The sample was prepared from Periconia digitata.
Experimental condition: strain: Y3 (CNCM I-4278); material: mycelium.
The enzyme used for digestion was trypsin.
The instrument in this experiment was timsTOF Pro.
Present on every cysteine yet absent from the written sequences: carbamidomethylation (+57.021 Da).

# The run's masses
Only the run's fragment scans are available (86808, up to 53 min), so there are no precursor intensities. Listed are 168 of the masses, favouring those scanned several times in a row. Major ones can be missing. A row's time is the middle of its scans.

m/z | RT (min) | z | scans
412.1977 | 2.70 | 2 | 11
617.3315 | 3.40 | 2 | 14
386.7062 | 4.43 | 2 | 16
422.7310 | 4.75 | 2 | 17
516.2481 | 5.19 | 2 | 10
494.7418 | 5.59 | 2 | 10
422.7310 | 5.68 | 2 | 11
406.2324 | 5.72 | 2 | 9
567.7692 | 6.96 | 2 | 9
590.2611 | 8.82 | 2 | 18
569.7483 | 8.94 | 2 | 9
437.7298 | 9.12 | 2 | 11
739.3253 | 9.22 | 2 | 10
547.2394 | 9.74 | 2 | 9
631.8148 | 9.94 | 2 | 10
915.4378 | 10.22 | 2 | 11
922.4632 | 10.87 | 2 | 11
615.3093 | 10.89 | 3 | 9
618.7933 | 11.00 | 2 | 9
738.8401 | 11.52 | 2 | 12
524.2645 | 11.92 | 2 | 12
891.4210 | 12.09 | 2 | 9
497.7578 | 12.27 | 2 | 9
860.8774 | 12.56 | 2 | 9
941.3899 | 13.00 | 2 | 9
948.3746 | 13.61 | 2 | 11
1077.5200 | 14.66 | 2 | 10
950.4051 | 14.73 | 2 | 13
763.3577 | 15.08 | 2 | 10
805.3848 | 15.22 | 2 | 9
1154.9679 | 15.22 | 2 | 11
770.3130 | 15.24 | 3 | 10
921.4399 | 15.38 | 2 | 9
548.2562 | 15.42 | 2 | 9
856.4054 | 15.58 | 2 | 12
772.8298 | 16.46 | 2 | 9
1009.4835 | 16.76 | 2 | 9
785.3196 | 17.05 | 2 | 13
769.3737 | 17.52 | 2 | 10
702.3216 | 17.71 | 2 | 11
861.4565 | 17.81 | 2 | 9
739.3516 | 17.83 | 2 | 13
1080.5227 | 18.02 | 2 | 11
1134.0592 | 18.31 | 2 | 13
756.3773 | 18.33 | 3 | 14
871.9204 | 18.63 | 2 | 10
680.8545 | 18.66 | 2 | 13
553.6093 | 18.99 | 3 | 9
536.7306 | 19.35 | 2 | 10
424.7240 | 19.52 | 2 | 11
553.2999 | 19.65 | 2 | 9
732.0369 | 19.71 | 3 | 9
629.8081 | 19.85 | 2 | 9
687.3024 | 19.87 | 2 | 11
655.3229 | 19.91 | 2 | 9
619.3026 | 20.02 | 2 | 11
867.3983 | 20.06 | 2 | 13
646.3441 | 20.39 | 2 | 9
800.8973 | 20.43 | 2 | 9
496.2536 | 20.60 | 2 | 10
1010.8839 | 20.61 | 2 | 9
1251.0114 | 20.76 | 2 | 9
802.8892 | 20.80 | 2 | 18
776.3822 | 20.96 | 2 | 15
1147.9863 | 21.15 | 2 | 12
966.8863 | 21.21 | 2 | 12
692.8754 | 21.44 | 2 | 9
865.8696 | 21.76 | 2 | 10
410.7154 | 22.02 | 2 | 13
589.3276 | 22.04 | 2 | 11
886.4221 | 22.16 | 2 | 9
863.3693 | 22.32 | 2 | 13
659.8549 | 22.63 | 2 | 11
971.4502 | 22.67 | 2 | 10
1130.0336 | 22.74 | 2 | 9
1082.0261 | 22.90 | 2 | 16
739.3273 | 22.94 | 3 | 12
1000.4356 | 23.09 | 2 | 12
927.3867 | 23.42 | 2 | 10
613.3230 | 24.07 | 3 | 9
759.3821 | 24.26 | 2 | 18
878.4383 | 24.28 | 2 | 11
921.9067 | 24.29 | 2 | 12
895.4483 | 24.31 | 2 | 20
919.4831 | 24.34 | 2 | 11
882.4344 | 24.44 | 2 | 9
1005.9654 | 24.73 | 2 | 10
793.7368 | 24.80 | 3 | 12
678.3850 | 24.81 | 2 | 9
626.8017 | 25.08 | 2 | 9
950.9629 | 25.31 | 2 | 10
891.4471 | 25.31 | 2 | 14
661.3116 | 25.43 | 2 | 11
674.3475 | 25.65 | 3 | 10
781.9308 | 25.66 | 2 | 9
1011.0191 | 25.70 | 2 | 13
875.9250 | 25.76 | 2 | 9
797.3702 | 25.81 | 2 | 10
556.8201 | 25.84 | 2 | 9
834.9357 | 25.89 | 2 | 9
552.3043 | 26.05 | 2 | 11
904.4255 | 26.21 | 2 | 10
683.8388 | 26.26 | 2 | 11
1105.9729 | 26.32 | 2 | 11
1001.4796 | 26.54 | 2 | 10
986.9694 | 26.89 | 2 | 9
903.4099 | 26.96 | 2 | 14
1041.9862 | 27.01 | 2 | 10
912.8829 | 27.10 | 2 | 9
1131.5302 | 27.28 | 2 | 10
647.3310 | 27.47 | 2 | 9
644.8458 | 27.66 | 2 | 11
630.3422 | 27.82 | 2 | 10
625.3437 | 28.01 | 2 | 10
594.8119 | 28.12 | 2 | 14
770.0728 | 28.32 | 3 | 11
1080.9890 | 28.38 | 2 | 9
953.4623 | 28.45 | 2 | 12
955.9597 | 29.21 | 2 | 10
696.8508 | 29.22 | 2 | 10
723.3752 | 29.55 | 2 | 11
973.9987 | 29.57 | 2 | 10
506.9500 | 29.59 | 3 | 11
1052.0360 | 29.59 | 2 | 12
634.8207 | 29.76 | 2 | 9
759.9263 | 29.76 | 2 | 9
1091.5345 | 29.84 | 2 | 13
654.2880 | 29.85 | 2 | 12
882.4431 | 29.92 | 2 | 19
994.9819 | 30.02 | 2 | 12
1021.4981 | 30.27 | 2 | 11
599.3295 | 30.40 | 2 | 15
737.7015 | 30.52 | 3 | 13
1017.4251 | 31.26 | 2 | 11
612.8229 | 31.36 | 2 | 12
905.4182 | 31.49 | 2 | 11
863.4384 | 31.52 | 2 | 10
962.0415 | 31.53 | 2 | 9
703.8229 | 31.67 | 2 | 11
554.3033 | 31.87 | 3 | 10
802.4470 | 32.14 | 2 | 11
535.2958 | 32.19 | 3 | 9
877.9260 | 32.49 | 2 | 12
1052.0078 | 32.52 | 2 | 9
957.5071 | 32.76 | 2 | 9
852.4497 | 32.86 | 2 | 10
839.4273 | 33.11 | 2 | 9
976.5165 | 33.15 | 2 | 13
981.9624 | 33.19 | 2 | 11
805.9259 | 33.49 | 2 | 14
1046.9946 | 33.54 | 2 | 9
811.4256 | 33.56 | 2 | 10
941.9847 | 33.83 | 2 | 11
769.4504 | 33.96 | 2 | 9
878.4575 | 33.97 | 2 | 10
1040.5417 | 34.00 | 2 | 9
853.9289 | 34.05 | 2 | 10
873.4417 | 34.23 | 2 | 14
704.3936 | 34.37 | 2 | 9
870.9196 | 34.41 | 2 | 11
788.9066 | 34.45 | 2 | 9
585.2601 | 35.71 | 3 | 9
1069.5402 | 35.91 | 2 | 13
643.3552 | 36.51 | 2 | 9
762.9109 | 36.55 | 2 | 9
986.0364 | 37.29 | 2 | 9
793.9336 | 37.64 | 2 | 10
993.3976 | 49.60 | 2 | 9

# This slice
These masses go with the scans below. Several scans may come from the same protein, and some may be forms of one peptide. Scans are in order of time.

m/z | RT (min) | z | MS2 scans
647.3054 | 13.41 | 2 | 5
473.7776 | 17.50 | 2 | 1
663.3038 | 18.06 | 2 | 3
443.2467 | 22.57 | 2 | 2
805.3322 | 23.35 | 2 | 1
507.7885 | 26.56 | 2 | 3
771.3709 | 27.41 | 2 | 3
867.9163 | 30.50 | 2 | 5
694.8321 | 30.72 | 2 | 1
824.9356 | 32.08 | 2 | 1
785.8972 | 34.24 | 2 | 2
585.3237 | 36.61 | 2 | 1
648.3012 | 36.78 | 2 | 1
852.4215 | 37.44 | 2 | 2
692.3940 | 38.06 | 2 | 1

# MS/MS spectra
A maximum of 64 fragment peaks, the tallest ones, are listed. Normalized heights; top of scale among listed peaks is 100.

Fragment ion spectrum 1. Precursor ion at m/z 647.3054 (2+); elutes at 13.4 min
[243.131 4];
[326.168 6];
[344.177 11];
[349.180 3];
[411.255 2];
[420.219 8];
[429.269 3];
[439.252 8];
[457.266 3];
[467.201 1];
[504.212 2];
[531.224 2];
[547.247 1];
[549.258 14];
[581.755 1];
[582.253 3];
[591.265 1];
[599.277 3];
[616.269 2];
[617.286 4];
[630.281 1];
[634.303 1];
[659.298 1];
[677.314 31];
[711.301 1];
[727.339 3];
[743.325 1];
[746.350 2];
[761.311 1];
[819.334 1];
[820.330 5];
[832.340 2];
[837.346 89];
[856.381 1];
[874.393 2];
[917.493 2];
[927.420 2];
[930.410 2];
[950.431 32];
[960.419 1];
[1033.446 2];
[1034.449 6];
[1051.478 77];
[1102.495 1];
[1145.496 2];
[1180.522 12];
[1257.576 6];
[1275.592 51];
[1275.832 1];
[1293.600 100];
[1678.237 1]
Assignments: 349.180 -> y3 +SSR; 420.219 -> y4 +A; 549.258 -> y5 +E; 677.314 -> y6 +Q; 837.346 -> y7 +C; 950.431 -> y8 +I; 1051.478 -> y9 +T; 1180.522 -> y10 +E; 243.131 -> b2 +LE; 344.177 -> b3 +T; 457.266 -> b4 +I; 617.286 -> b5 +C; 874.393 -> b7 +QE; 659.298 -> y6-H2O; 819.334 -> y7-H2O; 820.330 -> y7-NH3; 467.201 -> y8-NH3 2+; 1033.446 -> y9-H2O; 1034.449 -> y9-NH3; 581.755 -> y10-H2O 2+; 582.253 -> y10-NH3 2+; 326.168 -> b3-H2O; 439.252 -> b4-H2O; 599.277 -> b5-H2O; 727.339 -> b6-H2O; 856.381 -> b7-H2O; 927.420 -> b8-H2O; 429.269 -> a4; 1293.600 -> precursor; 504.212 -> int(ETIC)
Putative peptide: LETICQEASSR
Conf.: high, 99%
Alternatives: none

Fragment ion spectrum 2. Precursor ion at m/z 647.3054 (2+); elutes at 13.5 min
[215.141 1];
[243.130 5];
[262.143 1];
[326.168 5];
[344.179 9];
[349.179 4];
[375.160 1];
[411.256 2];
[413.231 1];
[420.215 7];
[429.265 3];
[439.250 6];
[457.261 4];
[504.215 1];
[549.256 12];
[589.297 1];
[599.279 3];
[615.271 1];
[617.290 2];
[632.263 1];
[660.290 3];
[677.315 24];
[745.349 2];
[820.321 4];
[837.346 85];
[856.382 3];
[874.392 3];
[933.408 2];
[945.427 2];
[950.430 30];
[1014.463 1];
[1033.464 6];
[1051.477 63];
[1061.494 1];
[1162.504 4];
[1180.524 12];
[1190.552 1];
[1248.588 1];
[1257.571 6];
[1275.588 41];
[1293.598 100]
The same precursor as scan 1 and at about the same time. Recurring here: that scan's y3, y4, y5, y6, y7, y8, y9 and y10.
Assignments: 349.179 -> y3 +SSR; 420.215 -> y4 +A; 549.256 -> y5 +E; 677.315 -> y6 +Q; 837.346 -> y7 +C; 950.430 -> y8 +I; 1051.477 -> y9 +T; 1180.524 -> y10 +E; 243.130 -> b2 +LE; 344.179 -> b3 +T; 457.261 -> b4 +I; 617.290 -> b5 +C; 745.349 -> b6 +Q; 874.392 -> b7 +E; 945.427 -> b8 +A; 660.290 -> y6-NH3; 820.321 -> y7-NH3; 933.408 -> y8-NH3; 1033.464 -> y9-H2O; 1162.504 -> y10-H2O; 326.168 -> b3-H2O; 439.250 -> b4-H2O; 599.279 -> b5-H2O; 856.382 -> b7-H2O; 215.141 -> a2; 429.265 -> a4; 589.297 -> a5; 1293.598 -> precursor
Putative peptide: LETICQEASSR
Conf.: high, 99%
Alternatives: none

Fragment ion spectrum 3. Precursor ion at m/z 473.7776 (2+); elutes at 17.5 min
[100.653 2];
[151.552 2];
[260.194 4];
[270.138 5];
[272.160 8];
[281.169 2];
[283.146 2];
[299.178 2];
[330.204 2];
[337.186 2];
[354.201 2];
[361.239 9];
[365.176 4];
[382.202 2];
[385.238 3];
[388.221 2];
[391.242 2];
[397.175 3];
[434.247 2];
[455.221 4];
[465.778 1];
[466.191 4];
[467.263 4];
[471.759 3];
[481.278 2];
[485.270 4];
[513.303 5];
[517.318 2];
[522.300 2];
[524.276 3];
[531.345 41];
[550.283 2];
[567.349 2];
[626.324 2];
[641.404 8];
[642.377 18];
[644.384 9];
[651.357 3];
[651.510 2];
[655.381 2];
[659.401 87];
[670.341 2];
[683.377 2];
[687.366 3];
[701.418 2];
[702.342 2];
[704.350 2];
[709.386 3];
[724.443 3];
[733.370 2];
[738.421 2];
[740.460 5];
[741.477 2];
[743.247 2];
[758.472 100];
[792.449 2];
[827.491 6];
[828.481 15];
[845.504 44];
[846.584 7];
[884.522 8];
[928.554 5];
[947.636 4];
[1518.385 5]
Assignments: 260.194 -> y2 +IK; 361.239 -> y3 +T; 531.345 -> y5 +GL; 659.401 -> y6 +Q; 330.204 -> y6 2+; 758.472 -> y7 +V; 845.504 -> y8 +S; 687.366 -> b7; 642.377 -> y6-NH3; 740.460 -> y7-H2O; 827.491 -> y8-H2O; 828.481 -> y8-NH3; 270.138 -> b3-H2O; 455.221 -> b5-H2O; 670.341 -> b7-NH3; 272.160 -> int(GLT); 385.238 -> int(GLTI)
Putative peptide: TSVQGLTIK
Conf.: high, 99%
Alternatives: none

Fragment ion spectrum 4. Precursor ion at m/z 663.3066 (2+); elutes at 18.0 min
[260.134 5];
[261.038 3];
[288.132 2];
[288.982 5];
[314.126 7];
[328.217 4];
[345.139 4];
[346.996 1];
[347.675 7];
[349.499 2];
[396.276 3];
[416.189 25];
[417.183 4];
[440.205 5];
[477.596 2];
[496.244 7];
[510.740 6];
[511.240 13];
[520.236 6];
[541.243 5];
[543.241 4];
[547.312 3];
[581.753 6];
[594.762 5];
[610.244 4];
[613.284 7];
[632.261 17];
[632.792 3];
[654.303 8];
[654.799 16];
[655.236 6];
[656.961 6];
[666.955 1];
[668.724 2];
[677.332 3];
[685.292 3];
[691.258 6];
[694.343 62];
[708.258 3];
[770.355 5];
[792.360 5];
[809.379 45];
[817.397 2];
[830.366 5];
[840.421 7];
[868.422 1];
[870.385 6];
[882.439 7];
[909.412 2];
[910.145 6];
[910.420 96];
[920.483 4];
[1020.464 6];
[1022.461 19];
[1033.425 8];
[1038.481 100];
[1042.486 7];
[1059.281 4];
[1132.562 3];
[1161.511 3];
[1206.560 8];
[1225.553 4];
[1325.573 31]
Assignments: 496.244 -> y4; 694.343 -> y6 +PT; 347.675 -> y6 2+; 809.379 -> y7 +D; 910.420 -> y8 +T; 1038.481 -> y9 +Q; 288.132 -> b2 +TW; 416.189 -> b3 +Q; 632.261 -> b5 +TD; 830.366 -> b7 +PT; 677.332 -> y6-NH3; 792.360 -> y7-NH3; 1020.464 -> y9-H2O; 510.740 -> y9-H2O 2+; 511.240 -> y9-NH3 2+; 1206.560 -> y10-H2O; 260.134 -> a2; 654.303 -> precursor-H2O 2+; 654.799 -> precursor-NH3 2+; 345.139 -> int(QTD); 520.236 -> int(PTTGY)
Putative peptide: TWQTDPTTGYR
Conf.: high, 99%
Alternatives: none

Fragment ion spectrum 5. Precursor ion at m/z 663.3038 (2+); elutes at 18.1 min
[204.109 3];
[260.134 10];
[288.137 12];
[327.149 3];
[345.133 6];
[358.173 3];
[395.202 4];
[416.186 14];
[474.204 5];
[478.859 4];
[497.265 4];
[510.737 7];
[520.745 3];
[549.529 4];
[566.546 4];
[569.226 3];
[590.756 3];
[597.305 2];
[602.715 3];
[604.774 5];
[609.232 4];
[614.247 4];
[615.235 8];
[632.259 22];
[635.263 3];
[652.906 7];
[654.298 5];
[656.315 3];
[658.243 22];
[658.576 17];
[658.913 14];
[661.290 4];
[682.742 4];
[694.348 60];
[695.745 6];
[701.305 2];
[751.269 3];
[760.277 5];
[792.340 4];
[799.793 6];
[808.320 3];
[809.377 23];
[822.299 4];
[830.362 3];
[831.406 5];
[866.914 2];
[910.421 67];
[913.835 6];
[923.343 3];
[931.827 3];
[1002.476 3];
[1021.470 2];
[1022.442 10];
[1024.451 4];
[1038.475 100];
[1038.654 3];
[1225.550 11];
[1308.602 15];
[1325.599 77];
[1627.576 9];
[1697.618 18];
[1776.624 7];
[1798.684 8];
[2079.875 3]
The same precursor as scan 4 and at about the same time. Recurring here: scan 4's b2, b3, b5, b7, y6, y7, y8 and y9.
Assignments: 395.202 -> y3 +GYR; 597.305 -> y5 +TT; 694.348 -> y6 +P; 809.377 -> y7 +D; 910.421 -> y8 +T; 1038.475 -> y9 +Q; 288.137 -> b2 +TW; 416.186 -> b3 +Q; 632.259 -> b5 +TD; 830.362 -> b7 +PT; 792.340 -> y7-NH3; 1021.470 -> y9-NH3; 510.737 -> y9-H2O 2+; 614.247 -> b5-H2O; 615.235 -> b5-NH3; 260.134 -> a2; 654.298 -> precursor-H2O 2+; 1325.599 -> precursor
Putative peptide: TWQTDPTTGYR
Conf.: high, 99%
Alternatives: none

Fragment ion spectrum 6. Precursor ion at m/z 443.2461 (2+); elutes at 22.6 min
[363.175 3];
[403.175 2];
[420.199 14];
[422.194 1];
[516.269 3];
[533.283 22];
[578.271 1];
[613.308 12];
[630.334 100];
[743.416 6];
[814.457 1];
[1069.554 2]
Assignments: 363.175 -> y3 +GMR; 420.199 -> y4 +G; 533.283 -> y5 +L; 630.334 -> y6 +P; 743.416 -> y7 +L; 814.457 -> y8 +A; 403.175 -> y4-NH3; 613.308 -> y6-NH3
Putative peptide: AALPLGGMR
Conf.: high, 99%
Alternatives: none

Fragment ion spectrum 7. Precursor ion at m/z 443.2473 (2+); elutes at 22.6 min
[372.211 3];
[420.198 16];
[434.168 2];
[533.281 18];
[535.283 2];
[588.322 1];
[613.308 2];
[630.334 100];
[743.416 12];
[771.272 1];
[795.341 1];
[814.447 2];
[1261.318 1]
Same precursor as scan 6 and at about the same time. The peaks in common include scan 6's y4, y5, y6, y7 and y8.
Assignments: 420.198 -> y4; 533.281 -> y5 +L; 630.334 -> y6 +P; 743.416 -> y7 +L; 372.211 -> y7 2+; 814.447 -> y8 +A; 613.308 -> y6-NH3
Putative peptide: AALPLGGMR
Conf.: high, 99%
Alternatives: none

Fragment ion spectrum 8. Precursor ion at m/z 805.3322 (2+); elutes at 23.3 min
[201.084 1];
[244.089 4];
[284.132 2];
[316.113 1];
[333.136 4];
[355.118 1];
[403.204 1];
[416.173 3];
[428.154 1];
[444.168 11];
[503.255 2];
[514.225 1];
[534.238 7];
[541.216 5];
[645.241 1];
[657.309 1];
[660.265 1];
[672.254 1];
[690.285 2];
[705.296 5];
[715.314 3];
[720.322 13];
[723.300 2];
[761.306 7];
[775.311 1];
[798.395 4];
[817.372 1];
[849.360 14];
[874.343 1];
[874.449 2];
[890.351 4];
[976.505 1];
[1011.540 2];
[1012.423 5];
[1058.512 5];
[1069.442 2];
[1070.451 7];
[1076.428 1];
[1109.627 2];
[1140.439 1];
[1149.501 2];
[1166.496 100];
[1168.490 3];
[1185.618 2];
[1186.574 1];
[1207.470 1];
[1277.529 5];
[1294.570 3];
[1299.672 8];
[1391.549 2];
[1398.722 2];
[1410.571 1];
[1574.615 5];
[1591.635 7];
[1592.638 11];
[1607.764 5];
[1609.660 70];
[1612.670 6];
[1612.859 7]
Assignments: 403.204 -> y3 +NNR; 534.238 -> y4 +M; 720.322 -> y5 +W; 849.360 -> y6 +E; 1012.423 -> y7 +Y; 1069.442 -> y8 +G; 1166.496 -> y9 +P; 1294.570 -> y10 +Q; 705.296 -> y11 2+ +D; 201.084 -> b2 +AE; 316.113 -> b3 +D; 444.168 -> b4 +Q; 541.216 -> b5 +P; 761.306 -> b7 +GY; 890.351 -> b8 +E; 1076.428 -> b9 +W; 1207.470 -> b10 +M; 416.173 -> y6-H2O 2+; 1277.529 -> y10-NH3; 1391.549 -> y11-H2O; 1609.660 -> precursor
Putative peptide: AEDQPGYEWMNNR
Conf.: high, 99%
Alternatives: none

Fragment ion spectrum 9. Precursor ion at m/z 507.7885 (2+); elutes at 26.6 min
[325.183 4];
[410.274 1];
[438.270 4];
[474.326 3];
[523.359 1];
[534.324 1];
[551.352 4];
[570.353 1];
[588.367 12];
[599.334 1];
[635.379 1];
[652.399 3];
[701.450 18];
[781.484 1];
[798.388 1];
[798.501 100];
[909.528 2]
Assignments: 474.326 -> y4; 588.367 -> y5 +N; 701.450 -> y6 +L; 798.501 -> y7 +P; 570.353 -> y5-H2O; 781.484 -> y7-NH3; 909.528 -> y8-H2O; 438.270 -> int(PLNL); 551.352 -> int(PLNLL); 652.399 -> int(PLNLLT)
Putative peptide: SEPLNLLTK
Conf.: high, 99%
Alternatives: none

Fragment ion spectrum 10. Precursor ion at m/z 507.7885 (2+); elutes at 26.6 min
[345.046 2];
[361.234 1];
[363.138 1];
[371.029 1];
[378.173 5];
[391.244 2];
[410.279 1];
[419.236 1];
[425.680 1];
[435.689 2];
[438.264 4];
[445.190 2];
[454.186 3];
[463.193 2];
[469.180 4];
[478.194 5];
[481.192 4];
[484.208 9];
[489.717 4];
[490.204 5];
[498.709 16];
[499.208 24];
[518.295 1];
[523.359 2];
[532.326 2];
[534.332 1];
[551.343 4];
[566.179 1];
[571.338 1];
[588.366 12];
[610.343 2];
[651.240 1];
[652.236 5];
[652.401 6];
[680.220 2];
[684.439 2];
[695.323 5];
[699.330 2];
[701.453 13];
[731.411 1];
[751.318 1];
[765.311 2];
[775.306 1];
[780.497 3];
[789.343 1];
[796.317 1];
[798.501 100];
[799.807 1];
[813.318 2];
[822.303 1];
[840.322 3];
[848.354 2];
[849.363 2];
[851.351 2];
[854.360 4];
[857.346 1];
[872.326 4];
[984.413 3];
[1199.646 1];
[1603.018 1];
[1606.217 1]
Same precursor as scan 9 and at about the same time. The peaks in common include scan 9's y5, y6 and y7.
Assignments: 588.366 -> y5; 701.453 -> y6 +L; 798.501 -> y7 +P; 571.338 -> y5-NH3; 684.439 -> y6-NH3; 780.497 -> y7-H2O; 391.244 -> y7-NH3 2+; 652.401 -> int(PLNLLT)
Putative peptide: SEPLNLLTK
Conf.: fairly high, 85%
Alternatives: none

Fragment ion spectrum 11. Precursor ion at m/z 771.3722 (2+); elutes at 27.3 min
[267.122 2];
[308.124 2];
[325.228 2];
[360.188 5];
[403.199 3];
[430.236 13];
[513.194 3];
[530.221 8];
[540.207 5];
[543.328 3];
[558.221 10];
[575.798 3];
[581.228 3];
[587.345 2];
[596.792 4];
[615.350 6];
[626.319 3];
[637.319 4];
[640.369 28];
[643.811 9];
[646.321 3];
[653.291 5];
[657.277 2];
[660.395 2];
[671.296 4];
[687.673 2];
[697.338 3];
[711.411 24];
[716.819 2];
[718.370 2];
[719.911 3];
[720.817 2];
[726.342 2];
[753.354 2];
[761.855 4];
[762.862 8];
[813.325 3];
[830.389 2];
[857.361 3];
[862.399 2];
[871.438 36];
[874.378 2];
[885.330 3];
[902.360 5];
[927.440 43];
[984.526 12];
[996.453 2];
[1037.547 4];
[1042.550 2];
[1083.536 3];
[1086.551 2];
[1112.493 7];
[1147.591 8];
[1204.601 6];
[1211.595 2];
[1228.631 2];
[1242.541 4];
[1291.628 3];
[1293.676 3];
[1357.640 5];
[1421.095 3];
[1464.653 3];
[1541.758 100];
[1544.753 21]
Assignments: 430.236 -> y4; 543.328 -> y5 +L; 640.369 -> y6 +P; 711.411 -> y7 +A; 871.438 -> y8 +C; 984.526 -> y9 +L; 1147.591 -> y10 +Y; 1204.601 -> y11 +G; 1291.628 -> y12 +S; 646.321 -> y12 2+; 558.221 -> b5; 671.296 -> b6 +L; 902.360 -> b8 +CA; 1112.493 -> b10 +PL; 637.319 -> y12-H2O 2+; 540.207 -> b5-H2O; 653.291 -> b6-H2O; 813.325 -> b7-H2O; 530.221 -> a5; 762.862 -> precursor-NH3 2+
Putative peptide: YSSGYLCAPLPASR
Conf.: high, 99%
Alternatives: none

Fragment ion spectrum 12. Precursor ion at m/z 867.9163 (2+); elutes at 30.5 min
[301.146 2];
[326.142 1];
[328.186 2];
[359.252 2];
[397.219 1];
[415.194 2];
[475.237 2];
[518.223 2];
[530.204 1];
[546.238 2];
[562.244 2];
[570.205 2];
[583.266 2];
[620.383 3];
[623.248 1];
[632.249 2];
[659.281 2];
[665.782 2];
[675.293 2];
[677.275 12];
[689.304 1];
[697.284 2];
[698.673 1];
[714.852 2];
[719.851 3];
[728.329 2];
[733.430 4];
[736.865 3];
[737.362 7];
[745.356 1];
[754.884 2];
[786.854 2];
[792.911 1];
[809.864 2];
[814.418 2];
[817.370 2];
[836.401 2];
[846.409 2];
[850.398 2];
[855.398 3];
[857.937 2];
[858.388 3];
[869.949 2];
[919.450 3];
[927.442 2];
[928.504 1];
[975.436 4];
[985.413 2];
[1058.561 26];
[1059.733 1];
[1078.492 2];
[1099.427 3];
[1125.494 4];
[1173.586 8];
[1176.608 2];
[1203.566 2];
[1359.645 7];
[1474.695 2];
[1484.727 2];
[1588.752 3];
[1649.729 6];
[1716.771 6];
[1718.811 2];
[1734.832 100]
Assignments: 733.430 -> y6; 1058.561 -> y9 +PNN; 1173.586 -> y10 +D; 1359.645 -> y12 +GE; 736.865 -> y13 2+ +L; 562.244 -> b5; 677.275 -> b6 +D; 1588.752 -> b14; 415.194 -> b4-H2O; 1099.427 -> b10-NH3; 1734.832 -> precursor; 326.142 -> int(PNN)
Putative peptide: FDLGEDPNNNPYIVK
Conf.: fairly high, 90%
Alternatives: none

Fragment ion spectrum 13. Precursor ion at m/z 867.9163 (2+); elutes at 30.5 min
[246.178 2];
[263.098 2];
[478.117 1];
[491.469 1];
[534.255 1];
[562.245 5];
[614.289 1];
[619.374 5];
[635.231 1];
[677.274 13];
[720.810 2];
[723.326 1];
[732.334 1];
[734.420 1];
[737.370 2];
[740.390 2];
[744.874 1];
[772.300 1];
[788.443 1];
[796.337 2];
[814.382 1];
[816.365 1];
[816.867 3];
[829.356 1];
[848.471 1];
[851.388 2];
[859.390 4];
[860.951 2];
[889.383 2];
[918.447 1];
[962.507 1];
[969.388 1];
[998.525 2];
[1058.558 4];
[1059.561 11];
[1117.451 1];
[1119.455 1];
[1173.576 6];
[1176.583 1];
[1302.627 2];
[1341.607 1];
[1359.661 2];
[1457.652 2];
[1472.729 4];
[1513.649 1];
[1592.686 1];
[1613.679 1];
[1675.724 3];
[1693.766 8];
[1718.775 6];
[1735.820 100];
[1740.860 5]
The same precursor as scan 12 and at about the same time. Shared peaks include scan 12's b5, b6, y9, y10 and y12.
Assignments: 246.178 -> y2 +VK; 619.374 -> y5 +PYI; 1058.558 -> y9; 1173.576 -> y10 +D; 1302.627 -> y11 +E; 1359.661 -> y12 +G; 1472.729 -> y13 +L; 263.098 -> b2 +FD; 562.245 -> b5 +LGE; 677.274 -> b6 +D; 1341.607 -> y12-H2O; 534.255 -> a5; 859.390 -> precursor-NH3 2+
Putative peptide: FDLGEDPNNNPYIVK
Conf.: high, 99%
Alternatives: none

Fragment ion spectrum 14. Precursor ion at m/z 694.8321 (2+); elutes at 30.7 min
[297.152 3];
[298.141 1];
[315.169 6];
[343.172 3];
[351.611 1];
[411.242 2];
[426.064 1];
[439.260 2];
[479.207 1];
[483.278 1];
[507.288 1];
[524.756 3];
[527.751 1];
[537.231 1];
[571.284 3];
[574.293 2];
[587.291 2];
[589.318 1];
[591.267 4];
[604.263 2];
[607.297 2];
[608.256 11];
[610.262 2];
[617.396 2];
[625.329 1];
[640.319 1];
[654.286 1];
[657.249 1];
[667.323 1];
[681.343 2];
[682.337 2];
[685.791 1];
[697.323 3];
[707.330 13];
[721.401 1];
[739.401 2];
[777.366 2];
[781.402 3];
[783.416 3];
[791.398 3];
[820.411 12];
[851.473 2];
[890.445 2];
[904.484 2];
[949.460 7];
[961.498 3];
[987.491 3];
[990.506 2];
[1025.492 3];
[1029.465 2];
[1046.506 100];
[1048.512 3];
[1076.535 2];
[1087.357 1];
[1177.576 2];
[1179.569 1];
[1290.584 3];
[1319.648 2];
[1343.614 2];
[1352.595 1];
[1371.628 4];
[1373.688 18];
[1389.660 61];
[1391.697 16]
Assignments: 608.256 -> y6; 707.330 -> y7 +V; 820.411 -> y8 +L; 949.460 -> y9 +E; 1046.506 -> y10 +P; 682.337 -> b7; 781.402 -> b8 +V
Putative peptide: ADGVPELVGGGMMR
Conf.: fairly high, 90%
Alternatives: none

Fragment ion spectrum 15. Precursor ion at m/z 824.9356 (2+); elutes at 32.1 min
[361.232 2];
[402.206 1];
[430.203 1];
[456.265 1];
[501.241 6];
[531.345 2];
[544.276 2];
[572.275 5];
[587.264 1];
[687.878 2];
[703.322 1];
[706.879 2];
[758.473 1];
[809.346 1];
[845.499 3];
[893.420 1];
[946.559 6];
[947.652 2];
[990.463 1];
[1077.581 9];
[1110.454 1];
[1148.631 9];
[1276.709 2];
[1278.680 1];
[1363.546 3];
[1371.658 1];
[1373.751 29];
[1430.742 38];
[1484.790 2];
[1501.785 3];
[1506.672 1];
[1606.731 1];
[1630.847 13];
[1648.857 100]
Compared with scan 3, the neutral mass is about 702.32 Da heavier. The peaks in common include that scan's y5, y7 and y8.
Assignments: 531.345 -> y5; 758.473 -> y7 +VQ; 845.499 -> y8 +S; 946.559 -> y9 +T; 1077.581 -> y10 +M; 1148.631 -> y11 +A; 1276.709 -> y13 +GA; 1373.751 -> y14 +P; 1430.742 -> y15 +G; 1501.785 -> y16 +A; 430.203 -> b5; 501.241 -> b6 +A; 572.275 -> b7 +A; 703.322 -> b8 +M; 990.463 -> b11 +TSV; 706.879 -> y15-H2O 2+; 1484.790 -> y16-NH3; 1371.658 -> b15-H2O; 1648.857 -> precursor
Putative peptide: FAGPGAAMTSVQGLTIK
Conf.: high, 99%
Alternatives: none

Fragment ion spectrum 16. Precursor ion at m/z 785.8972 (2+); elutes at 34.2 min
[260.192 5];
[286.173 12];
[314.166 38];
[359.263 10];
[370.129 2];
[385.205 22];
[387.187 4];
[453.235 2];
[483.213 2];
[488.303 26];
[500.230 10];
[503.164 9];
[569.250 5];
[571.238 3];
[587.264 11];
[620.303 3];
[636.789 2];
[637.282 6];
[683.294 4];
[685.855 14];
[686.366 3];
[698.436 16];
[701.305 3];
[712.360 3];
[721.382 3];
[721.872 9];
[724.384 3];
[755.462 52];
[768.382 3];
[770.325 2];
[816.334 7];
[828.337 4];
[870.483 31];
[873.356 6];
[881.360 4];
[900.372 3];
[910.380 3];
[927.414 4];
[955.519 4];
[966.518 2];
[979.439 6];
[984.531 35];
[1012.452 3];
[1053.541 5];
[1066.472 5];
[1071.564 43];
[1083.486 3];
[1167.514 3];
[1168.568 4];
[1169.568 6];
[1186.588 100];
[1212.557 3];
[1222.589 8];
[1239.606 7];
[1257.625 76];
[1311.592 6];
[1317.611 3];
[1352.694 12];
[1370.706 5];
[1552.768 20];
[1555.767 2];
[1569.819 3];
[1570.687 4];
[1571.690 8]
Assignments: 260.192 -> y2 +IK; 359.263 -> y3 +V; 488.303 -> y4 +E; 698.436 -> y6 +PI; 755.462 -> y7 +G; 870.483 -> y8 +D; 984.531 -> y9 +N; 1071.564 -> y10 +S; 1186.588 -> y11 +D; 1257.625 -> y12 +A; 1370.706 -> y13 +I; 685.855 -> y13 2+; 721.382 -> y14 2+ +A; 314.166 -> b3 +[Acetyl]-SAI; 385.205 -> b4 +A; 500.230 -> b5 +D; 587.264 -> b6 +S; 701.305 -> b7 +N; 816.334 -> b8 +D; 873.356 -> b9 +G; 1083.486 -> b11 +PI; 1311.592 -> b13 +EV; 966.518 -> y9-H2O; 1053.541 -> y10-H2O; 1168.568 -> y11-H2O; 1169.568 -> y11-NH3; 1239.606 -> y12-H2O; 620.303 -> y12-H2O 2+; 1352.694 -> y13-H2O; 712.360 -> y14-H2O 2+; 569.250 -> b6-H2O; 683.294 -> b7-H2O; 1066.472 -> b11-NH3; 286.173 -> a3; 387.187 -> int(IADS)
Putative peptide: [Acetyl]-SAIADSNDGPIEVIK
Conf.: high, 99%
Alternatives: none

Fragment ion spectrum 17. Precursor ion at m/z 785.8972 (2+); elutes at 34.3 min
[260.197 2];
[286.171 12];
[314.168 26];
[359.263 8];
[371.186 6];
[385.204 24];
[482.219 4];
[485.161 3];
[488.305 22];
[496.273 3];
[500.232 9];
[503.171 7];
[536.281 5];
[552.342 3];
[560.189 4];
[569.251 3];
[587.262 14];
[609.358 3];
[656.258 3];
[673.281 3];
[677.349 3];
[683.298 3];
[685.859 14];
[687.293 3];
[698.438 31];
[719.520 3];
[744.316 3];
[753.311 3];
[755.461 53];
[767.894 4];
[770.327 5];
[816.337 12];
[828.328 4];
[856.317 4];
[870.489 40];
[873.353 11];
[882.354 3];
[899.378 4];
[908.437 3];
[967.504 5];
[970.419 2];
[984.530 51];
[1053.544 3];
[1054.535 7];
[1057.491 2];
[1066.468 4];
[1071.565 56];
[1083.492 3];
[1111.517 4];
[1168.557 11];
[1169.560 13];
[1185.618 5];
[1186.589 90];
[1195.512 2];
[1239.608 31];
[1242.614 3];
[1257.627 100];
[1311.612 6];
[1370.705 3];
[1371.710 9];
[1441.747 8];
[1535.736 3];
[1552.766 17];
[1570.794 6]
The same precursor as scan 16 and at about the same time. Recurring here: scan 16's y7, y8, y9, y10, y11, y12, y13 and y13 2+.
Assignments: 260.197 -> y2 +IK; 359.263 -> y3 +V; 488.305 -> y4 +E; 698.438 -> y6 +PI; 755.461 -> y7 +G; 870.489 -> y8 +D; 984.530 -> y9 +N; 1071.565 -> y10 +S; 536.281 -> y10 2+; 1186.589 -> y11 +D; 1257.627 -> y12 +A; 1370.705 -> y13 +I; 685.859 -> y13 2+; 1441.747 -> y14 +A; 314.168 -> b3 +[Acetyl]-SAI; 385.204 -> b4 +A; 500.232 -> b5 +D; 587.262 -> b6 +S; 816.337 -> b8 +ND; 873.353 -> b9 +G; 970.419 -> b10 +P; 1083.492 -> b11 +I; 1311.612 -> b13 +EV; 967.504 -> y9-NH3; 1053.544 -> y10-H2O; 1054.535 -> y10-NH3; 1169.560 -> y11-NH3; 1239.608 -> y12-H2O; 677.349 -> y13-NH3 2+; 482.219 -> b5-H2O; 569.251 -> b6-H2O; 683.298 -> b7-H2O; 856.317 -> b9-NH3; 1066.468 -> b11-NH3; 1195.512 -> b12-NH3; 286.171 -> a3; 1570.794 -> precursor
Putative peptide: [Acetyl]-SAIADSNDGPIEVIK
Conf.: high, 99%
Alternatives: none

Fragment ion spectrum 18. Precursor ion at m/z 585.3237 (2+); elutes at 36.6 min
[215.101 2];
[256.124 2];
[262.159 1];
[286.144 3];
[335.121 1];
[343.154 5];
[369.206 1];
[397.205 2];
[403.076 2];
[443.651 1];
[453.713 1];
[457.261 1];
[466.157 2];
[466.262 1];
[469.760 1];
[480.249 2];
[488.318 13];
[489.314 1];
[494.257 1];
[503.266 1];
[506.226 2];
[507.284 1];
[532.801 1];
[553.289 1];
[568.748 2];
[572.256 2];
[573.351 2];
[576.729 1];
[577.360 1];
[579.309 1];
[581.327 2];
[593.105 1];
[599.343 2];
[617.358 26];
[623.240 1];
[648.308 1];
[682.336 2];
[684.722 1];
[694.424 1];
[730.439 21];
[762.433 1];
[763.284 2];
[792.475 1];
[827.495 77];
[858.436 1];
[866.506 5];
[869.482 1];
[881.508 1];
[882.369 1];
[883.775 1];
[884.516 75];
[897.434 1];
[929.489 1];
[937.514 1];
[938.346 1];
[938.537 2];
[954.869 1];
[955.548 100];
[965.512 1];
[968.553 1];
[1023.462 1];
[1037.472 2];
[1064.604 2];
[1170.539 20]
Assignments: 488.318 -> y4; 617.358 -> y5 +E; 730.439 -> y6 +L; 827.495 -> y7 +P; 884.516 -> y8 +G; 955.548 -> y9 +A; 215.101 -> b2 +DV; 343.154 -> b4 +AG; 553.289 -> b6 +PL; 682.336 -> b7 +E; 599.343 -> y5-H2O; 866.506 -> y8-H2O; 938.537 -> y9-NH3; 469.760 -> y9-NH3 2+; 397.205 -> int(GPLE)
Putative peptide: DVAGPLEILSR
Conf.: high, 99%
Alternatives: none

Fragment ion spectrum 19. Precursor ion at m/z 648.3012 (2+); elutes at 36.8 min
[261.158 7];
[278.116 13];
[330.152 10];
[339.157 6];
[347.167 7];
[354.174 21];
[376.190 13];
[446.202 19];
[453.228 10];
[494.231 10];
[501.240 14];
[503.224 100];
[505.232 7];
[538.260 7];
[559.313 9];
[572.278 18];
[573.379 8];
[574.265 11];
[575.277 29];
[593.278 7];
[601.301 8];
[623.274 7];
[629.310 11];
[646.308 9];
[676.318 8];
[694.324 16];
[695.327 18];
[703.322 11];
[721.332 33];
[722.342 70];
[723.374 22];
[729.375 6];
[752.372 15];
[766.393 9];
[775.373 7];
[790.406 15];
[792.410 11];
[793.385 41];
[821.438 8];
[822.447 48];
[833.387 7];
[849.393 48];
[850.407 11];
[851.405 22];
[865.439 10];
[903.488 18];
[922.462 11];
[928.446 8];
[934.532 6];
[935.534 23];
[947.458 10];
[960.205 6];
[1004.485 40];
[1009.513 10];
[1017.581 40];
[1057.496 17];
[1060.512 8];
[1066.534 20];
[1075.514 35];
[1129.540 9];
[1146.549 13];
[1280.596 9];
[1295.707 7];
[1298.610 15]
Assignments: 446.202 -> y5; 503.224 -> y6 +G; 574.265 -> y7 +A; 721.332 -> y8 +F; 849.393 -> y9 +Q; 575.277 -> b5; 722.342 -> b6 +F; 793.385 -> b7 +A; 850.407 -> b8 +G; 947.458 -> b9 +P; 1004.485 -> b10 +G; 1075.514 -> b11 +A; 1146.549 -> b12 +A; 775.373 -> b7-H2O; 833.387 -> b8-NH3; 1057.496 -> b11-H2O; 1129.540 -> b12-NH3; 347.167 -> int(QFA)
Putative peptide: AFEVQFAGPGAAM
Conf.: high, 99%
Alternatives: none

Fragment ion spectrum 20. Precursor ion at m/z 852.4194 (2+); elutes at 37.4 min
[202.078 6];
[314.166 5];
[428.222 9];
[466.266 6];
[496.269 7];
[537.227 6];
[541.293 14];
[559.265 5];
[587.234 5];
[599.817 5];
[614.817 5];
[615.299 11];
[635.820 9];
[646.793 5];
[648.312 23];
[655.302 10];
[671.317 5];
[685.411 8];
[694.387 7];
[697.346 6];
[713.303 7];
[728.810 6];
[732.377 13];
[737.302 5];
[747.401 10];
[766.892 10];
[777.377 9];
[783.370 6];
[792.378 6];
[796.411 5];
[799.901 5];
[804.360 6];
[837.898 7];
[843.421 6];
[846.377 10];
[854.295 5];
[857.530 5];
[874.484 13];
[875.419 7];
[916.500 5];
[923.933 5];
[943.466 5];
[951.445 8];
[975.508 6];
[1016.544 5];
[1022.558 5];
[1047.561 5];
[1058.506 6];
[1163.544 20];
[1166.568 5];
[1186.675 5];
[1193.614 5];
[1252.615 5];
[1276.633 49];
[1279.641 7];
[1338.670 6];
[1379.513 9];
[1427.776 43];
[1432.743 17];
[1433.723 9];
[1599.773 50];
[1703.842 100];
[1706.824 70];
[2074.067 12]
Assignments: 648.312 -> y6; 874.484 -> y8 +LI; 1163.544 -> y10 +CE; 1276.633 -> y11 +I; 1432.743 -> y13 +GV; 428.222 -> b5; 541.293 -> b6 +I; 943.466 -> b9 +CEL; 843.421 -> precursor-H2O 2+; 1703.842 -> precursor
Putative peptide: GDVGVICELITDGEVK
Conf.: fairly high, 90%
Alternatives: none

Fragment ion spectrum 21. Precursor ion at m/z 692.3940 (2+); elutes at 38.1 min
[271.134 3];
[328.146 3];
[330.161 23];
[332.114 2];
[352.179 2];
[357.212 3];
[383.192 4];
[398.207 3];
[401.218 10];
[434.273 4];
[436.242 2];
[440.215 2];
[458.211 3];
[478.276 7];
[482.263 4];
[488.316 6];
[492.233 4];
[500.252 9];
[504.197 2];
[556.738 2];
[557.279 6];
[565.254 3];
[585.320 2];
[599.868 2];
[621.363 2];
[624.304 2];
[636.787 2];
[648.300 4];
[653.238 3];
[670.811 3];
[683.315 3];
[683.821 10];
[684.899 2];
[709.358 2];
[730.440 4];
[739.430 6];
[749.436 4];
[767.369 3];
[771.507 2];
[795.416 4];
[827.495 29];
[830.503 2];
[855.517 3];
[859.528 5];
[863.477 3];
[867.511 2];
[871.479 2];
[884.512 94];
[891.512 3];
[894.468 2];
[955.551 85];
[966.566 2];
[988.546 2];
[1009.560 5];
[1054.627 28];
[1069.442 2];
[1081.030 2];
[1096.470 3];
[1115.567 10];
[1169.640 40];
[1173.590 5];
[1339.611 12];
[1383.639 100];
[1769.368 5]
Against scan 18, the neutral mass is about 214.14 Da heavier. The peaks in common include that scan's y4, y6, y7, y8 and y9.
Assignments: 488.316 -> y4; 730.440 -> y6 +LE; 827.495 -> y7 +P; 884.512 -> y8 +G; 955.551 -> y9 +A; 478.276 -> y9 2+; 1054.627 -> y10 +V; 1169.640 -> y11 +D; 585.320 -> y11 2+; 330.161 -> b3 +TLD; 557.279 -> b6 +VAG; 1009.560 -> b10; 357.212 -> y6-NH3 2+; 482.263 -> b5-H2O
Putative peptide: TLDVAGPLEILSR
Conf.: high, 99%
Alternatives: none

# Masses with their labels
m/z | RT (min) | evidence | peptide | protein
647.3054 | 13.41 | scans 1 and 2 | LETICQEASSR | DJ-1/PfpI domain-containing protein (A0A9W4UJG5)
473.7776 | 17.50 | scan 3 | TSVQGLTIK | DJ-1/PfpI domain-containing protein (A0A9W4UJG5)
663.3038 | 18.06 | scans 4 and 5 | TWQTDPTTGYR | Uncharacterized protein (A0A9W4U2Q4)
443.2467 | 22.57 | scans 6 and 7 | AALPLGGMR | DJ-1/PfpI domain-containing protein (A0A9W4UJG5)
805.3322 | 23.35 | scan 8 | AEDQPGYEWMNNR | Uncharacterized protein (A0A9W4U2Q4)
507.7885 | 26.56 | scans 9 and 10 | SEPLNLLTK | DJ-1/PfpI domain-containing protein (A0A9W4UJG5)
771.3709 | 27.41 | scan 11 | YSSGYLCAPLPASR | 3,4-dihydroxy-2-butanone 4-phosphate synthase (A0A9W4XG24)
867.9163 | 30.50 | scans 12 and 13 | FDLGEDPNNNPYIVK | DJ-1/PfpI domain-containing protein (A0A9W4UJG5)
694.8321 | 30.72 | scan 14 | ADGVPELVGGGMMR | 3,4-dihydroxy-2-butanone 4-phosphate synthase (A0A9W4XG24)
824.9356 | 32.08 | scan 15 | FAGPGAAMTSVQGLTIK | DJ-1/PfpI domain-containing protein (A0A9W4UJG5)
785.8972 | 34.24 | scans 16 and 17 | [Acetyl]-SAIADSNDGPIEVIK | DJ-1/PfpI domain-containing protein (A0A9W4UJG5)
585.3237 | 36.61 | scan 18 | DVAGPLEILSR | DJ-1/PfpI domain-containing protein (A0A9W4UJG5)
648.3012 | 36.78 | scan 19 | AFEVQFAGPGAAM | DJ-1/PfpI domain-containing protein (A0A9W4UJG5)
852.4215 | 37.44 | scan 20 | GDVGVICELITDGEVK | 3,4-dihydroxy-2-butanone 4-phosphate synthase (A0A9W4XG24)
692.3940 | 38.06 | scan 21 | TLDVAGPLEILSR | DJ-1/PfpI domain-containing protein (A0A9W4UJG5)

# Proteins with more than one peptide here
- Scans 1, 2, 3, 6, 7, 9, 10, 12, 13, 15, 16, 17, 18, 19 and 21: 10 peptides of DJ-1/PfpI domain-containing protein (PDIGIT_LOCUS9100, A0A9W4UJG5). These scans cover residues 2-16, 27-39, 51-72, 106-114, 160-170, 190-204 and 245-253 of its 302 residues.
- Scans 4, 5 and 8: 2 peptides of Uncharacterized protein (PDIGIT_LOCUS940, A0A9W4U2Q4). These scans cover residues 97-107 and 111-123 of its 160 residues.
- Scans 11, 14 and 20: 3 peptides of 3,4-dihydroxy-2-butanone 4-phosphate synthase (PDIGIT_LOCUS3434, A0A9W4XG24). These scans cover residues 76-89 and 183-212 of its 247 residues.